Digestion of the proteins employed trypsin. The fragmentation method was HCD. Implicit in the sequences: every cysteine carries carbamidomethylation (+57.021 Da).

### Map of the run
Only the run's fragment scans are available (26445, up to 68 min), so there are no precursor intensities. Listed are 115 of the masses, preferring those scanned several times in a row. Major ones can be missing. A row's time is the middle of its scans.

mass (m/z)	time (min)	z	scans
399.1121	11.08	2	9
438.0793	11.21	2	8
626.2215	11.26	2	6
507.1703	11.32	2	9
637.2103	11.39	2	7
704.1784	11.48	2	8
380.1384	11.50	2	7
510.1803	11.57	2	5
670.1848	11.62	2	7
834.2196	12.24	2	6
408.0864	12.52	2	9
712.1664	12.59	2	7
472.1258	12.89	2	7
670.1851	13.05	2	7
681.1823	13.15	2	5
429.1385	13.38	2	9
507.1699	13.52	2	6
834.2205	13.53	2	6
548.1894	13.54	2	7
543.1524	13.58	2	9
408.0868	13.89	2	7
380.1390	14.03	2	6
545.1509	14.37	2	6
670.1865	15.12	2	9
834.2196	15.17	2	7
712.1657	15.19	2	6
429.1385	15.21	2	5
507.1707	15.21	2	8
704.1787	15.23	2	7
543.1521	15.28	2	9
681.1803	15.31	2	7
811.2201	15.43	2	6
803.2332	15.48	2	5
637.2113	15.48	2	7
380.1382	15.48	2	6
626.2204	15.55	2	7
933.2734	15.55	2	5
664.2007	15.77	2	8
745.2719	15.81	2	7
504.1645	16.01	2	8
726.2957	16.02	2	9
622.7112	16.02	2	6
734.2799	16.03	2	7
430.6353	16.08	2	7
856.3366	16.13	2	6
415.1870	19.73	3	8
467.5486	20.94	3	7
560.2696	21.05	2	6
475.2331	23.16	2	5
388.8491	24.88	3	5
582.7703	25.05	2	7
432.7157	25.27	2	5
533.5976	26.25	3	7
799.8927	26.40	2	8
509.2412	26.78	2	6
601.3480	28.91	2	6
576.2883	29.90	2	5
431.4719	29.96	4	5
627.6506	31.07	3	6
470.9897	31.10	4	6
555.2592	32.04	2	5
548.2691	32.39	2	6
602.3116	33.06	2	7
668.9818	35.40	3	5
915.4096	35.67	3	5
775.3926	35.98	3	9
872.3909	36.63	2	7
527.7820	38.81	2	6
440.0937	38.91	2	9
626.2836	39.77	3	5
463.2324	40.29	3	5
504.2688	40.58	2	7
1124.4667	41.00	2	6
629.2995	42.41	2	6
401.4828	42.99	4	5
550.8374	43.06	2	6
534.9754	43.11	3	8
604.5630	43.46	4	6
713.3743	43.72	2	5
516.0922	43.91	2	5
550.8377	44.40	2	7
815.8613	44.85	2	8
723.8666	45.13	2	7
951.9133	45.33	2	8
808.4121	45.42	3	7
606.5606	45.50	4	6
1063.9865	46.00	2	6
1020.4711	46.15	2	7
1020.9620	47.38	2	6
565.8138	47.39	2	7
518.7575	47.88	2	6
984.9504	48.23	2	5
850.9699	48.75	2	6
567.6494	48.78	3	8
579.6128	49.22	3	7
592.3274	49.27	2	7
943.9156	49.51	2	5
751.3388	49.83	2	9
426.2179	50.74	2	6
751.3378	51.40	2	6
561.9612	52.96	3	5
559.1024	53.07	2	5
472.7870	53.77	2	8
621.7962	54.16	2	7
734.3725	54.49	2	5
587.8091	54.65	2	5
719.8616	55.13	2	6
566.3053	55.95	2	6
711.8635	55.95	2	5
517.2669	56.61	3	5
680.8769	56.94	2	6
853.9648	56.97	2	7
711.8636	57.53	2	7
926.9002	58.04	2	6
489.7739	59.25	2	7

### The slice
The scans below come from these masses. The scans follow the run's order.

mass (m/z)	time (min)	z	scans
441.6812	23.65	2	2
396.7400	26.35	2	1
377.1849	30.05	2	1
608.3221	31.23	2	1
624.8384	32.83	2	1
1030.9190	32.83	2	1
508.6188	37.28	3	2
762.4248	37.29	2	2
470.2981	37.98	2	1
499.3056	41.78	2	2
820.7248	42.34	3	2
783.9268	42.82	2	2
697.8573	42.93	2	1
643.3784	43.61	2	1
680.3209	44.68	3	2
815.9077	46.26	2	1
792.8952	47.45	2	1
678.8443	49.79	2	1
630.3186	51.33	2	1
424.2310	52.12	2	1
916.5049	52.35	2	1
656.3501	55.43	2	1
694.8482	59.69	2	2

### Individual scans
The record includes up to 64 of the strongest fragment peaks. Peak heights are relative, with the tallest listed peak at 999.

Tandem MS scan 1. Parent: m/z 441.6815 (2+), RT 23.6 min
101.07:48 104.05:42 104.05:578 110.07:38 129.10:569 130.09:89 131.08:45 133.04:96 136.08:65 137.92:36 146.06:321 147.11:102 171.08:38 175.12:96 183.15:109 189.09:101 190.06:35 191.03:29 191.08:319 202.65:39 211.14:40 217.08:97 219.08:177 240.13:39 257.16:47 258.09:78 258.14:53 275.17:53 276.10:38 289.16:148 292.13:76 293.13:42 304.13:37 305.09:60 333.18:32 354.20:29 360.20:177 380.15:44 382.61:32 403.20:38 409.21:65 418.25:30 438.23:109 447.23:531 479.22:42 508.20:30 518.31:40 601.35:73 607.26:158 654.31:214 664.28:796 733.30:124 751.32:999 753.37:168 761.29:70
Proposed sequence: MSGCSAGGR - 0.99
Interpreted peaks: 751.32 y8 | 664.28 y7 | 104.05 immonium M | 447.23 y5 | 191.08 a2 | 219.08 b2 | 360.20 y4 | 607.26 y6 | 289.16 y3 | 733.30 y8-18 | 133.04 immonium C(cam) | 175.12 y1 | 258.09 b3-18 | 305.09 int(SGC) | 276.10 b3 | 304.13 y6^2

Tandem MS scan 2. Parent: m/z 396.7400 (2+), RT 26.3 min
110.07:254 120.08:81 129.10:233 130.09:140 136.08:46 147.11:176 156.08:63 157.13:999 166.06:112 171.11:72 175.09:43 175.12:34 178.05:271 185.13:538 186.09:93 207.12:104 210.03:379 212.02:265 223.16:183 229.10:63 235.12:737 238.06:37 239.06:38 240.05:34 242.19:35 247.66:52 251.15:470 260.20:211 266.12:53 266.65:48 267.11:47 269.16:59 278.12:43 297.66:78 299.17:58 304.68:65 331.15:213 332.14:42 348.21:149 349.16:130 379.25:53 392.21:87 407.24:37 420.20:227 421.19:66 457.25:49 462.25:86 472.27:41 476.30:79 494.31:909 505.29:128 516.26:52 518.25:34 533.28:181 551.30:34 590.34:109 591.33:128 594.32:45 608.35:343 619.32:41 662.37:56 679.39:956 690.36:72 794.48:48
Proposed sequence: LANPHLK - 0.65
Interpreted peaks: 157.13 a2 | 679.39 y6 | 494.31 y4 | 235.12 int(PH) | 185.13 b2 | 251.15 int(HL) | 608.35 y5 | 110.07 immonium H | 129.10 y1-18 | 420.20 int(ANPH) | 260.20 y2 | 223.16 int(HL-28) | 533.28 b5 | 147.11 y1 | 348.21 int(PHL) | 130.09 y1-17 | 349.16 int(NPH) | 505.29 a5 | 207.12 int(PH-28) | 186.09 int(AN) | 462.25 int(NPHL) | 476.30 y4-18 | 304.68 y5^2 | 299.17 b3 | 662.37 y6-17 | 379.25 y3-18 | 247.66 y4^2 | 516.26 b5-17 | 242.19 y2-18

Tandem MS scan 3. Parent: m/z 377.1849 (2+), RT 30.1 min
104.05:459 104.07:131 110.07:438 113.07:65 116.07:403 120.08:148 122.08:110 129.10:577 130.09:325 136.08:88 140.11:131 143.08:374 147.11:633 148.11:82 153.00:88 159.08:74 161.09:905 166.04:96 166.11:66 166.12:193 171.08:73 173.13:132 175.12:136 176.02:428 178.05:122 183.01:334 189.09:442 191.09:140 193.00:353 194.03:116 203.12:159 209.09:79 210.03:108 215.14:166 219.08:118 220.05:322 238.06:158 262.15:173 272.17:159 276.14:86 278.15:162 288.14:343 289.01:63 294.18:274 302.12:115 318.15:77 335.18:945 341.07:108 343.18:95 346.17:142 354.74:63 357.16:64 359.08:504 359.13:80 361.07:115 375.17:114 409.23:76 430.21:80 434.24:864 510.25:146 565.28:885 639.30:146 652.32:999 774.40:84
Proposed sequence: TSMVGMK - 0.99
Interpreted peaks: 652.32 y6 | 335.18 y3 | 161.09 a2 | 565.28 y5 | 434.24 y4 | 147.11 y1 | 129.10 y1-18 | 104.05 immonium M | 189.09 b2 | 288.14 int(MVG) | 130.09 y1-17 | 278.15 y2 | 191.09 int(SM-28) | 219.08 int(SM) | 302.12 b3-18 | 375.17 int(SMVG) | 318.15 y3-17 | 171.08 b2-18

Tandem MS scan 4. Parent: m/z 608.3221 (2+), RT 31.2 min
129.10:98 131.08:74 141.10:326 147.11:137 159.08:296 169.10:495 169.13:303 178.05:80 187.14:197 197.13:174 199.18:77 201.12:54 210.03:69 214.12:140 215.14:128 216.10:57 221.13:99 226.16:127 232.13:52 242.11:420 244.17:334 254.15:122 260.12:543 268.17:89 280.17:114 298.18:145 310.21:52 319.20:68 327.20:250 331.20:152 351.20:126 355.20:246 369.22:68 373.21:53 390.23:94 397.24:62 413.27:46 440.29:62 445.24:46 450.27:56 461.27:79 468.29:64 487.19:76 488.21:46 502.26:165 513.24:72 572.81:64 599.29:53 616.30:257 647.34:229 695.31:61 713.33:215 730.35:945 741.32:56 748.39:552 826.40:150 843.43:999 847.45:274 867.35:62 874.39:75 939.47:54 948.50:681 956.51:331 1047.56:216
Proposed sequence: TGTLLNNGNSPK - 0.99
Interpreted peaks: 843.43 y8 | 730.35 y7 | 260.12 b3 | 242.11 b3-18 | 244.17 y2 | 956.51 y9 | 159.08 b2 | 616.30 y6 | 355.20 b4-18 | 713.33 y7-17 | 187.14 int(TL-28) | 197.13 int(TL-18) | 502.26 y5 | 331.20 y3 | 826.40 y8-17 | 147.11 y1 | 215.14 int(TL) | 226.16 y2-18 | 129.10 y1-18 | 131.08 a2 | 468.29 b5-18 | 599.29 y6-17 | 373.21 b4 | 232.13 a3 | 445.24 y4

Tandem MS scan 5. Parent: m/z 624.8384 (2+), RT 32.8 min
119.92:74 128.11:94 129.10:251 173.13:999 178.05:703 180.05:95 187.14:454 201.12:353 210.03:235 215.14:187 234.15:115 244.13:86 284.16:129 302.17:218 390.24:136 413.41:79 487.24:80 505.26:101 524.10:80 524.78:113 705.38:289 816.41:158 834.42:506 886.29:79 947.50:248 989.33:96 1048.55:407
Proposed sequence: SITIETVDKDK - 0.99
Interpreted peaks: 173.13 a2 | 834.42 y7 | 187.14 int(IT-28) | 1048.55 y9 | 201.12 b2 | 705.38 y6 | 129.10 y1-18 | 947.50 y8 | 302.17 b3 | 215.14 int(IT) | 816.41 y7-18 | 390.24 y3 | 284.16 b3-18 | 524.78 y9^2 | 505.26 y4

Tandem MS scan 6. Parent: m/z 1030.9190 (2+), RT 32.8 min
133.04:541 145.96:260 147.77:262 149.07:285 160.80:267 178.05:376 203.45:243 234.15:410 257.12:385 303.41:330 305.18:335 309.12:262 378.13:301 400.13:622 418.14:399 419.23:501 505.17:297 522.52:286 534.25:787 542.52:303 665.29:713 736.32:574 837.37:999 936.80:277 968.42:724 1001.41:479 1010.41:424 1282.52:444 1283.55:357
Proposed sequence: EGACSEQ(deam)SSRMTAMDNASK - 0.85; else EGACSEQSSRMTAMDNASK at M+1 - 0.05
The extra dalton could be deamidation or an isotope peak.
Interpreted peaks, assuming the first: 837.37 y8 | 534.25 y5 | 968.42 y9 | 665.29 y6 | 400.13 b4-18 | 736.32 y7 | 133.04 immonium C(cam) | 419.23 y4 | 234.15 y2 | 418.14 b4 | 305.18 y3 | 505.17 b5

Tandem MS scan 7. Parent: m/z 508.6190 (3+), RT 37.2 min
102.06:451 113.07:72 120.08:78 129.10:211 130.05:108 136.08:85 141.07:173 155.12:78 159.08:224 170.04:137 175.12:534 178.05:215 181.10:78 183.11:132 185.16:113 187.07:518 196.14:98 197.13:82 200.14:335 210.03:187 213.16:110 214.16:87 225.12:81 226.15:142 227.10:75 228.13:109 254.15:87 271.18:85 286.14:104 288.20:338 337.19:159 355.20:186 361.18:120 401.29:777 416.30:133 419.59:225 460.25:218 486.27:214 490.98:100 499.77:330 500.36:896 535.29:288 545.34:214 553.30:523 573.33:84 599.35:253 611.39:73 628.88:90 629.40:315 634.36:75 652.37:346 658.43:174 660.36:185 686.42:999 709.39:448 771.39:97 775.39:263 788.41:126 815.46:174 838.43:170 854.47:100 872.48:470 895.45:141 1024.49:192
Proposed sequence: KPEPTVGEGEVLIR - 0.99
Interpreted peaks: 686.42 y6 | 500.36 y4 | 401.29 y3 | 175.12 y1 | 553.30 b5 | 187.07 int(GE) | 872.48 y8 | 102.06 immonium E | 709.39 b7 | 652.37 b6 | 288.20 y2 | 629.40 y5 | 535.29 b5-18 | 159.08 int(GE-28) | 1024.49 b10 | 355.20 b3 | 815.46 y7 | 838.43 b8 | 337.19 b3-18 | 226.15 b2 | 895.45 b9 | 185.16 int(VL-28) | 213.16 int(VL) | 286.14 int(VGE) | 854.47 y8-18 | 271.18 y2-17 | 227.10 int(PE) | 634.36 b6-18 | 611.39 y5-18

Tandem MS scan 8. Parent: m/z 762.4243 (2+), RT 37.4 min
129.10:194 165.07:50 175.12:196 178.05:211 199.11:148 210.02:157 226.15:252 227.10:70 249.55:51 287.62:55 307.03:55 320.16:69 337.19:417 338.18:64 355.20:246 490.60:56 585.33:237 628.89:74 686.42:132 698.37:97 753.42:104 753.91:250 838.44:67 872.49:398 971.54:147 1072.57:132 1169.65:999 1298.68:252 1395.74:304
The same neutral mass as scan 7, in a different charge state and at about the same time. Shared peaks include scan 7's b2, b3, y1, y6 and y8.
Proposed sequence: KPEPTVGEGEVLIR - 0.99
Interpreted peaks: 1169.65 y11 | 337.19 b3-18 | 872.49 y8 | 1395.74 y13 | 226.15 b2 | 1298.68 y12 | 753.91 precursor-17^2 | 355.20 b3 | 585.33 y11^2 | 175.12 y1 | 199.11 int(PT) | 971.54 y9 | 686.42 y6 | 753.42 precursor-18^2 | 698.37 y13^2 | 227.10 int(PE) | 338.18 b3-17

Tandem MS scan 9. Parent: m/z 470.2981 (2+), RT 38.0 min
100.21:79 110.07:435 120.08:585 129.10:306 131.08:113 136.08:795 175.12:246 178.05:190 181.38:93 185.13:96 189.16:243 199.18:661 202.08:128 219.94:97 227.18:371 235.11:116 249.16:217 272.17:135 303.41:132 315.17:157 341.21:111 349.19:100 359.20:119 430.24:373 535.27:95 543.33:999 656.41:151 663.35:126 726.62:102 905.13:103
Proposed sequence: not identified

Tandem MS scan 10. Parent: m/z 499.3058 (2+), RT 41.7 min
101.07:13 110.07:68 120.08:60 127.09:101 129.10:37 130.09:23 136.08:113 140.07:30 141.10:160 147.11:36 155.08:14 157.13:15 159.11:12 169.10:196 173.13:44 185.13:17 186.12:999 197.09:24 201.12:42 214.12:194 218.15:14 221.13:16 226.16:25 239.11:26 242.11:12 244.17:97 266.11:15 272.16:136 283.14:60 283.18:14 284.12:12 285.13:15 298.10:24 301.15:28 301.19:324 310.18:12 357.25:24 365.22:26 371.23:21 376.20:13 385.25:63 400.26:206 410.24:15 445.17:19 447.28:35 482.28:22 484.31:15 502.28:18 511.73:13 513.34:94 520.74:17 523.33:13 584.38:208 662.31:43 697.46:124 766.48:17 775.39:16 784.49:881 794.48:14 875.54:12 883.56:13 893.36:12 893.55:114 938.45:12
Proposed sequence: NVSIAIVGPK - 0.99
Interpreted peaks: 186.12 a2 | 784.49 y8 | 301.19 y3 | 584.38 y6 | 400.26 y4 | 214.12 b2 | 272.16 int(SIA) | 697.46 y7 | 127.09 int(GP-28) | 244.17 y2 | 513.34 y5 | 385.25 int(SIAI) | 283.14 b3-18 | 173.13 int(SI-28) | 201.12 int(SI) | 129.10 y1-18 | 147.11 y1 | 301.15 b3 | 226.16 y2-18 | 197.09 b2-17 | 130.09 y1-17 | 371.23 int(VSIA) | 766.48 y8-18 | 185.13 int(IA) | 157.13 int(IA-28) | 283.18 y3-18 | 155.08 int(GP) | 883.56 y9 | 284.12 b3-17
Looks chimeric with: QTVTHTFAGDYLCHFAK [z=4] - 218.15 y2 | 365.22 y3 | 502.28 y4 | 662.31 y5 | 775.39 y6 | 938.45 y7

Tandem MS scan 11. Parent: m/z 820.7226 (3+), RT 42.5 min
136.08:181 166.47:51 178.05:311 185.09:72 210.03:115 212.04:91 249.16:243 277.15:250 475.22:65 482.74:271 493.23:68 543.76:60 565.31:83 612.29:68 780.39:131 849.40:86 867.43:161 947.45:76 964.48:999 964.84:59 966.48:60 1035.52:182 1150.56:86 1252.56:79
Proposed sequence: IYTDPTTGATTSTDAPSTNYLNR - 0.90
Interpreted peaks: 964.48 y8 | 482.74 y8^2 | 277.15 b2 | 249.16 a2 | 1035.52 y9 | 136.08 immonium Y | 867.43 y7 | 780.39 y6 | 849.40 b8 | 1150.56 y10 | 565.31 y4 | 947.45 y8-17 | 185.09 int(PS) | 493.23 b4 | 475.22 b4-18

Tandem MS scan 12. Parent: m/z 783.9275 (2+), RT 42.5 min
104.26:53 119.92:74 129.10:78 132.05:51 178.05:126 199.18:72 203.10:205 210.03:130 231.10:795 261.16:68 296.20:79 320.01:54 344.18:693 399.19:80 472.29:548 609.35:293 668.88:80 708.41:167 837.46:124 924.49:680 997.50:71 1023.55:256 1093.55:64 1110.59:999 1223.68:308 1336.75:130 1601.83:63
Proposed sequence: TELISVSEVHPSRL - 0.99
Interpreted peaks: 1110.59 y10 | 231.10 b2 | 344.18 b3 | 924.49 y8 | 472.29 y4 | 1223.68 y11 | 609.35 y5 | 1023.55 y9 | 203.10 a2 | 708.41 y6 | 1336.75 y12 | 837.46 y7 | 668.88 y12^2 | 1093.55 y10-17

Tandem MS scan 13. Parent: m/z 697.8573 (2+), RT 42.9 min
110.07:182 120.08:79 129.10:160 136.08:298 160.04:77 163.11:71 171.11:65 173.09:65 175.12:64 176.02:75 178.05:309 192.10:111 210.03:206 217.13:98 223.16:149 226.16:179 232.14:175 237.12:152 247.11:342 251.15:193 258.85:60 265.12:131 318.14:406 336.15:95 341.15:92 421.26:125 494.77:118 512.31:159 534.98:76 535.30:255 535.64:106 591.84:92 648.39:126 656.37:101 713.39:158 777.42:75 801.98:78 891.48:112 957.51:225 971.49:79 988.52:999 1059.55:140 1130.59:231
Proposed sequence: YTAAPNEIFVNR - 0.99
Interpreted peaks: 988.52 y8 | 318.14 b3-18 | 247.11 b2-18 | 136.08 immonium Y | 535.30 y4 | 1130.59 y10 | 237.12 a2 | 1059.55 y9 | 265.12 b2 | 648.39 y5 | 494.77 y8^2 | 891.48 y7 | 336.15 b3 | 341.15 int(PNE) | 120.08 immonium F | 971.49 y8-17 | 777.42 y6 | 173.09 int(TA) | 175.12 y1

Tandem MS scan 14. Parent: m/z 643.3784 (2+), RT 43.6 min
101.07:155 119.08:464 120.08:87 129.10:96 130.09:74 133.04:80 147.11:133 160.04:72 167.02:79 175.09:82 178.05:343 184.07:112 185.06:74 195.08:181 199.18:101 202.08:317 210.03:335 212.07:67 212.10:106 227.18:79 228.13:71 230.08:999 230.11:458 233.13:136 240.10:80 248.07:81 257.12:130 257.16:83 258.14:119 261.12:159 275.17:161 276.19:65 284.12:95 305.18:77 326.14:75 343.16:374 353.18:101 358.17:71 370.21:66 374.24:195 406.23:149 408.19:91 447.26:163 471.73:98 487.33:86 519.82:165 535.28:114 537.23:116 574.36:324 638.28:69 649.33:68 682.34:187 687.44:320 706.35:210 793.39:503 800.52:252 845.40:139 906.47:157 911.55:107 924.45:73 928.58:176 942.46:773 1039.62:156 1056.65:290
Proposed sequence: TQQQLLSIVQK - 0.99
Interpreted peaks: 230.11 b2 | 574.36 y5 | 687.44 y6 | 1056.65 y9 | 800.52 y7 | 374.24 y3 | 928.58 y8 | 519.82 y9-18^2 | 275.17 y2 | 1039.62 y9-17 | 101.07 immonium Q | 147.11 y1 | 258.14 y2-17 | 911.55 y8-17 | 212.10 b2-18 | 129.10 y1-18 | 487.33 y4 | 257.16 y2-18 | 130.09 y1-17 | 358.17 b3 | 370.21 int(QQL)
Looks chimeric with: NDIPYFETSAK [z=2] - 230.08 b2 | 305.18 y3 | 343.16 b3 | 406.23 y4 | 682.34 y6 | 845.40 y7 | 942.46 y8

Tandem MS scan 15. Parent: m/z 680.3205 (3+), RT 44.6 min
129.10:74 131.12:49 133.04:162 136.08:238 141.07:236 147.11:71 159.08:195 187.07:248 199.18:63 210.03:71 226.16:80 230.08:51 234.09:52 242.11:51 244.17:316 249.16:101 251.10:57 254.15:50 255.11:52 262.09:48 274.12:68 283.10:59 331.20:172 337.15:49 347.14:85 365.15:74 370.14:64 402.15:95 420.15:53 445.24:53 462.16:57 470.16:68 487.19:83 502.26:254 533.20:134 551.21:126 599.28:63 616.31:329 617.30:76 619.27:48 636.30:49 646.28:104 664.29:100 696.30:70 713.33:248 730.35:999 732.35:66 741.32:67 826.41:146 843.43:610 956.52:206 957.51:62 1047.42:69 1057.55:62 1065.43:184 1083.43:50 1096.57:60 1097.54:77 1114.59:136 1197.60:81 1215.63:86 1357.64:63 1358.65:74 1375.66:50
Relative to scan 4, the neutral mass is about 823.31 Da heavier. Recurring here: scan 4's y2, y3, y4, y5, y6, y7, y8 and y9. Shifted by that mass: scan 4's b3 to 1083.43 (b11 here).
Proposed sequence: ADGGSYICTGTLLNNGNSPK - 0.99
Interpreted peaks: 730.35 y7 | 843.43 y8 | 616.31 y6 | 244.17 y2 | 502.26 y5 | 187.07 b2 | 713.33 y7-17 | 136.08 immonium Y | 956.52 y9 | 159.08 a2 | 1065.43 b11-18 | 331.20 y3 | 133.04 immonium C(cam) | 826.41 y15^2 | 1114.59 y11 | 533.20 b6-18 | 551.21 b6 | 646.28 b7-18 | 664.29 b7 | 1215.63 y12 | 226.16 y2-18 | 1358.65 y13-17 | 129.10 y1-18 | 365.15 int(GGSY) | 147.11 y1 | 274.12 int(IC) | 370.14 b5-18 | 1357.64 y13-18 | 599.28 y6-17 | 1057.55 y10 | 1096.57 y11-18 | 283.10 b4-18 | 251.10 int(SY) | 420.15 int(CTGT) | 445.24 y4 | 234.09 int(CT-28) | 230.08 int(DGG) | 1375.66 y13 | 1083.43 b11 | 636.30 a7 | 262.09 int(CT)

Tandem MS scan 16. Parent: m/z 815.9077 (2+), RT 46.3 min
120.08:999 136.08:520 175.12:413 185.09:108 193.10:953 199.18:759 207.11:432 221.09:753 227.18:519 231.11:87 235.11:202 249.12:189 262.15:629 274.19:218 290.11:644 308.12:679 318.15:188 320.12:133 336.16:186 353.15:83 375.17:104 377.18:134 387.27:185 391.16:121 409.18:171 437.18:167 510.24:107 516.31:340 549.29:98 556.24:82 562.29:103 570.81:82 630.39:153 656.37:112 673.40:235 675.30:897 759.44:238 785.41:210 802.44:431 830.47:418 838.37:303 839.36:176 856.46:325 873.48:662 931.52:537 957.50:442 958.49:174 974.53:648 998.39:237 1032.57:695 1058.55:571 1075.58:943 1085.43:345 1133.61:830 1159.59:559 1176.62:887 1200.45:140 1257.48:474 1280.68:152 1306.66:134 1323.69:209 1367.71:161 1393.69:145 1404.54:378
Proposed sequence: GYSFTTTAER(cit)EIVR - 0.90
Interpreted peaks: 120.08 immonium F | 193.10 a2 | 1075.58 y9 | 1176.62 y10 | 221.09 b2 | 308.12 b3 | 873.48 y7 | 974.53 y8 | 290.11 b3-18 | 1058.55 y9-17 | 1159.59 y10-17 | 136.08 immonium Y | 957.50 y8-17 | 207.11 int(SF-28) | 802.44 y6 | 175.12 y1 | 516.31 y4 | 856.46 y7-17 | 673.40 y5 | 274.19 y2 | 785.41 y6-17 | 1323.69 y11 | 235.11 int(SF) | 249.12 int(FT) | 318.15 int(SFT-18) | 336.16 int(SFT) | 387.27 y3 | 437.18 b4-18 | 1393.69 y12-17 | 1306.66 y11-17 | 656.37 y5-17 | 231.11 int(FT-18) | 556.24 b5

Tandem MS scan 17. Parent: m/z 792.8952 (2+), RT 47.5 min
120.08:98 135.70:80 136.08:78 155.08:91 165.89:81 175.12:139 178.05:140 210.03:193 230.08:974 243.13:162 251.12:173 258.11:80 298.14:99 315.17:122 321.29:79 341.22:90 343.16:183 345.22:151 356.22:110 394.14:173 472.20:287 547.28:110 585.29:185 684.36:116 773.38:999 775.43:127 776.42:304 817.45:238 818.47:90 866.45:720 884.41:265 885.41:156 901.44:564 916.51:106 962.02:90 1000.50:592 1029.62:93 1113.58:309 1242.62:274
Proposed sequence: N(deam)NIELVQPESDAVR - 0.55; else NN(deam)IELVQPESDAVR - 0.45
The peaks do not settle the modification site.
Interpreted peaks, assuming the first: 773.38 y7 | 230.08 b2 | 1000.50 y9 | 901.44 y8 | 1113.58 y10 | 472.20 b4 | 1242.62 y11 | 884.41 y8-17 | 585.29 b5 | 343.16 b3 | 243.13 int(IE) | 345.22 y3 | 175.12 y1 | 315.17 a3 | 684.36 b6 | 356.22 int(IEL) | 547.28 y5 | 341.22 int(LVQ)

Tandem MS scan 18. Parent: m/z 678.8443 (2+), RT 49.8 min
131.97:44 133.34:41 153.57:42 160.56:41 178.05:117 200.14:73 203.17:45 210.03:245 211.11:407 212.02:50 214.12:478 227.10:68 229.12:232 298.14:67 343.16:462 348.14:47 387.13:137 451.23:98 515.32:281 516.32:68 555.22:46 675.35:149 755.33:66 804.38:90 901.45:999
Proposed sequence: (ac)-SVNIPECPASLK - 0.99
Interpreted peaks: 901.45 y8 | 214.12 int(VN) | 343.16 b3 | 211.11 b2-18 | 515.32 y5 | 229.12 b2 | 675.35 y6 | 387.13 int(PEC) | 451.23 y8^2 | 804.38 y7 | 227.10 int(PE) | 555.22 int(PECPA)

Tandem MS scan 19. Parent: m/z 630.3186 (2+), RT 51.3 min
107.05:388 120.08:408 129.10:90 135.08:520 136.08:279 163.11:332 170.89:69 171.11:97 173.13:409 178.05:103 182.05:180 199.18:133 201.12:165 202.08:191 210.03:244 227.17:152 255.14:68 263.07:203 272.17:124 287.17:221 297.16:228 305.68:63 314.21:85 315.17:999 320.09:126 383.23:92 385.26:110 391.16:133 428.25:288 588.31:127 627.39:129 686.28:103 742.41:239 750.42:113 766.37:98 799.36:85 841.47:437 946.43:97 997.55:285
Proposed sequence: DM(ox)GVVDEILPR - 0.99
Interpreted peaks: 841.47 y7 | 997.55 y9 | 742.41 y6 | 263.07 b2 | 627.39 y5 | 320.09 b3 | 272.17 y2 | 385.26 y3 | 255.14 y2-17 | 305.68 y5-17^2

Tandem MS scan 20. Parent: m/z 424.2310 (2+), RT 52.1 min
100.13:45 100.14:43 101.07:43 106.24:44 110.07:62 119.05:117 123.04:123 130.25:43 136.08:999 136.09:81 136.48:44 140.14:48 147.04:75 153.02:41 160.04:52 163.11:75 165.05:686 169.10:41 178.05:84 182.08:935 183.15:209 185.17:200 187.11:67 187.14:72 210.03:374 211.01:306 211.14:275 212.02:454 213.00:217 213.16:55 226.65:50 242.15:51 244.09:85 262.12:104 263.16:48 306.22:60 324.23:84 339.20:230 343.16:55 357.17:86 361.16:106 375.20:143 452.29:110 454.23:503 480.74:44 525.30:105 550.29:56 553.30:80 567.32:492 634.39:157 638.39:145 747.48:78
Proposed sequence: not identified

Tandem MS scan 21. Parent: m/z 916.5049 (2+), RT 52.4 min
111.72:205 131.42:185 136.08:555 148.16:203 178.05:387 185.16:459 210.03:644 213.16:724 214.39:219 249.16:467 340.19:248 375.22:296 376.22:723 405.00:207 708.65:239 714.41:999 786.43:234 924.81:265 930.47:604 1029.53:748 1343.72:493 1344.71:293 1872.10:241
Proposed sequence: LVYISQVVSEPEIVEK - 0.99
Interpreted peaks: 714.41 y6 | 1029.53 y9 | 213.16 b2 | 376.22 b3 | 930.47 y8 | 136.08 immonium Y | 1343.72 y12 | 185.16 a2 | 375.22 y3 | 1344.71 b12 | 340.19 int(PEI) | 786.43 b7-17

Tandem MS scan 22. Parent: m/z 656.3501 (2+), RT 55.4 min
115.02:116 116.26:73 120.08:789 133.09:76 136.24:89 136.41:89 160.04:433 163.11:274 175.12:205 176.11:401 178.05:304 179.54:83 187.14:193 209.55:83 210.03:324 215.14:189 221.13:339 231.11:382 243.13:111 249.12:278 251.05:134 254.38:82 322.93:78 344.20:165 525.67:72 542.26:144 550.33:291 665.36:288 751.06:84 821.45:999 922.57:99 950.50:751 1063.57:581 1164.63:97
Proposed sequence: FTLEGVDYVLR - 0.99
Interpreted peaks: 821.45 y7 | 120.08 immonium F | 950.50 y8 | 1063.57 y9 | 231.11 b2-18 | 221.13 a2 | 550.33 y4 | 665.36 y5 | 249.12 b2 | 175.12 y1 | 187.14 int(TL-28) | 215.14 int(TL) | 344.20 b3-18 | 243.13 int(LE) | 1164.63 y10

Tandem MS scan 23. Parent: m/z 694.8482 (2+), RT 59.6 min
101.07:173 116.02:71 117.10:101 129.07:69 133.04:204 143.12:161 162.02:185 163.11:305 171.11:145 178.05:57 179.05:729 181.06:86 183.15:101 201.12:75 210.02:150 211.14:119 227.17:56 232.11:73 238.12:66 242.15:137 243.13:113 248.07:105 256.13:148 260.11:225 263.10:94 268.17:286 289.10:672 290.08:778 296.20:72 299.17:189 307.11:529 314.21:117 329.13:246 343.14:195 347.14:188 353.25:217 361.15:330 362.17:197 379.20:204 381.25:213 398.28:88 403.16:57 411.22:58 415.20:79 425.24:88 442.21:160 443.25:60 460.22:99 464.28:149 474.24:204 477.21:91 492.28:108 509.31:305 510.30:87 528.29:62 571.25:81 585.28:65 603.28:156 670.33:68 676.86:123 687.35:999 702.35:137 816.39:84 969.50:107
Proposed sequence: VCSLLEPLGLQC - 0.99
Interpreted peaks: 687.35 y6 | 290.08 y2-17 | 179.05 y1 | 289.10 y2-18 | 307.11 y2 | 361.15 int(CSL) | 509.31 int(PLGLQ) | 268.17 int(PLG) | 329.13 b3-18 | 260.11 b2 | 381.25 int(PLGL) | 474.24 int(CSLL) | 133.04 immonium C(cam) | 343.14 int(CSL-18) | 299.17 int(GLQ) | 347.14 b3 | 101.07 immonium Q | 442.21 b4-18 | 702.35 b6 | 314.21 int(SLL) | 969.50 b9 | 460.22 b4 | 477.21 y4 | 816.39 y7 | 232.11 a2 | 296.20 int(SLL-18) | 670.33 y6-17 | 443.25 int(SLLE) | 403.16 y3-17

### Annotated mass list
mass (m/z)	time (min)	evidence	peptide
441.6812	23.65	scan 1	MSGCSAGGR
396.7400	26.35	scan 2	LANPHLK (uncertain)
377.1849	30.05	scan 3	TSMVGMK
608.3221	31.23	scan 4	TGTLLNNGNSPK
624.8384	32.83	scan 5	SITIETVDKDK
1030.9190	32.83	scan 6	EGACSEQ(deam)SSRMTAMDNASK
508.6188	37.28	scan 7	KPEPTVGEGEVLIR
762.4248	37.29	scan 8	KPEPTVGEGEVLIR
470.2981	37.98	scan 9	unassigned
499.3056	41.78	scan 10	NVSIAIVGPK
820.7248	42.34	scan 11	IYTDPTTGATTSTDAPSTNYLNR
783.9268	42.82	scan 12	TELISVSEVHPSRL
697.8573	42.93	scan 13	YTAAPNEIFVNR
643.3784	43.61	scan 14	TQQQLLSIVQK
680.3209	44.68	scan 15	ADGGSYICTGTLLNNGNSPK
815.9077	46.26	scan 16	GYSFTTTAER(cit)EIVR
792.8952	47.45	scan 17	N(deam)NIELVQPESDAVR (site uncertain)
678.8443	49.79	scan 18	(ac)-SVNIPECPASLK
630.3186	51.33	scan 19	DM(ox)GVVDEILPR
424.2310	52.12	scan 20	unassigned
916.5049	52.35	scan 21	LVYISQVVSEPEIVEK
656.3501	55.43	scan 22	FTLEGVDYVLR
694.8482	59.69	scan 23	VCSLLEPLGLQC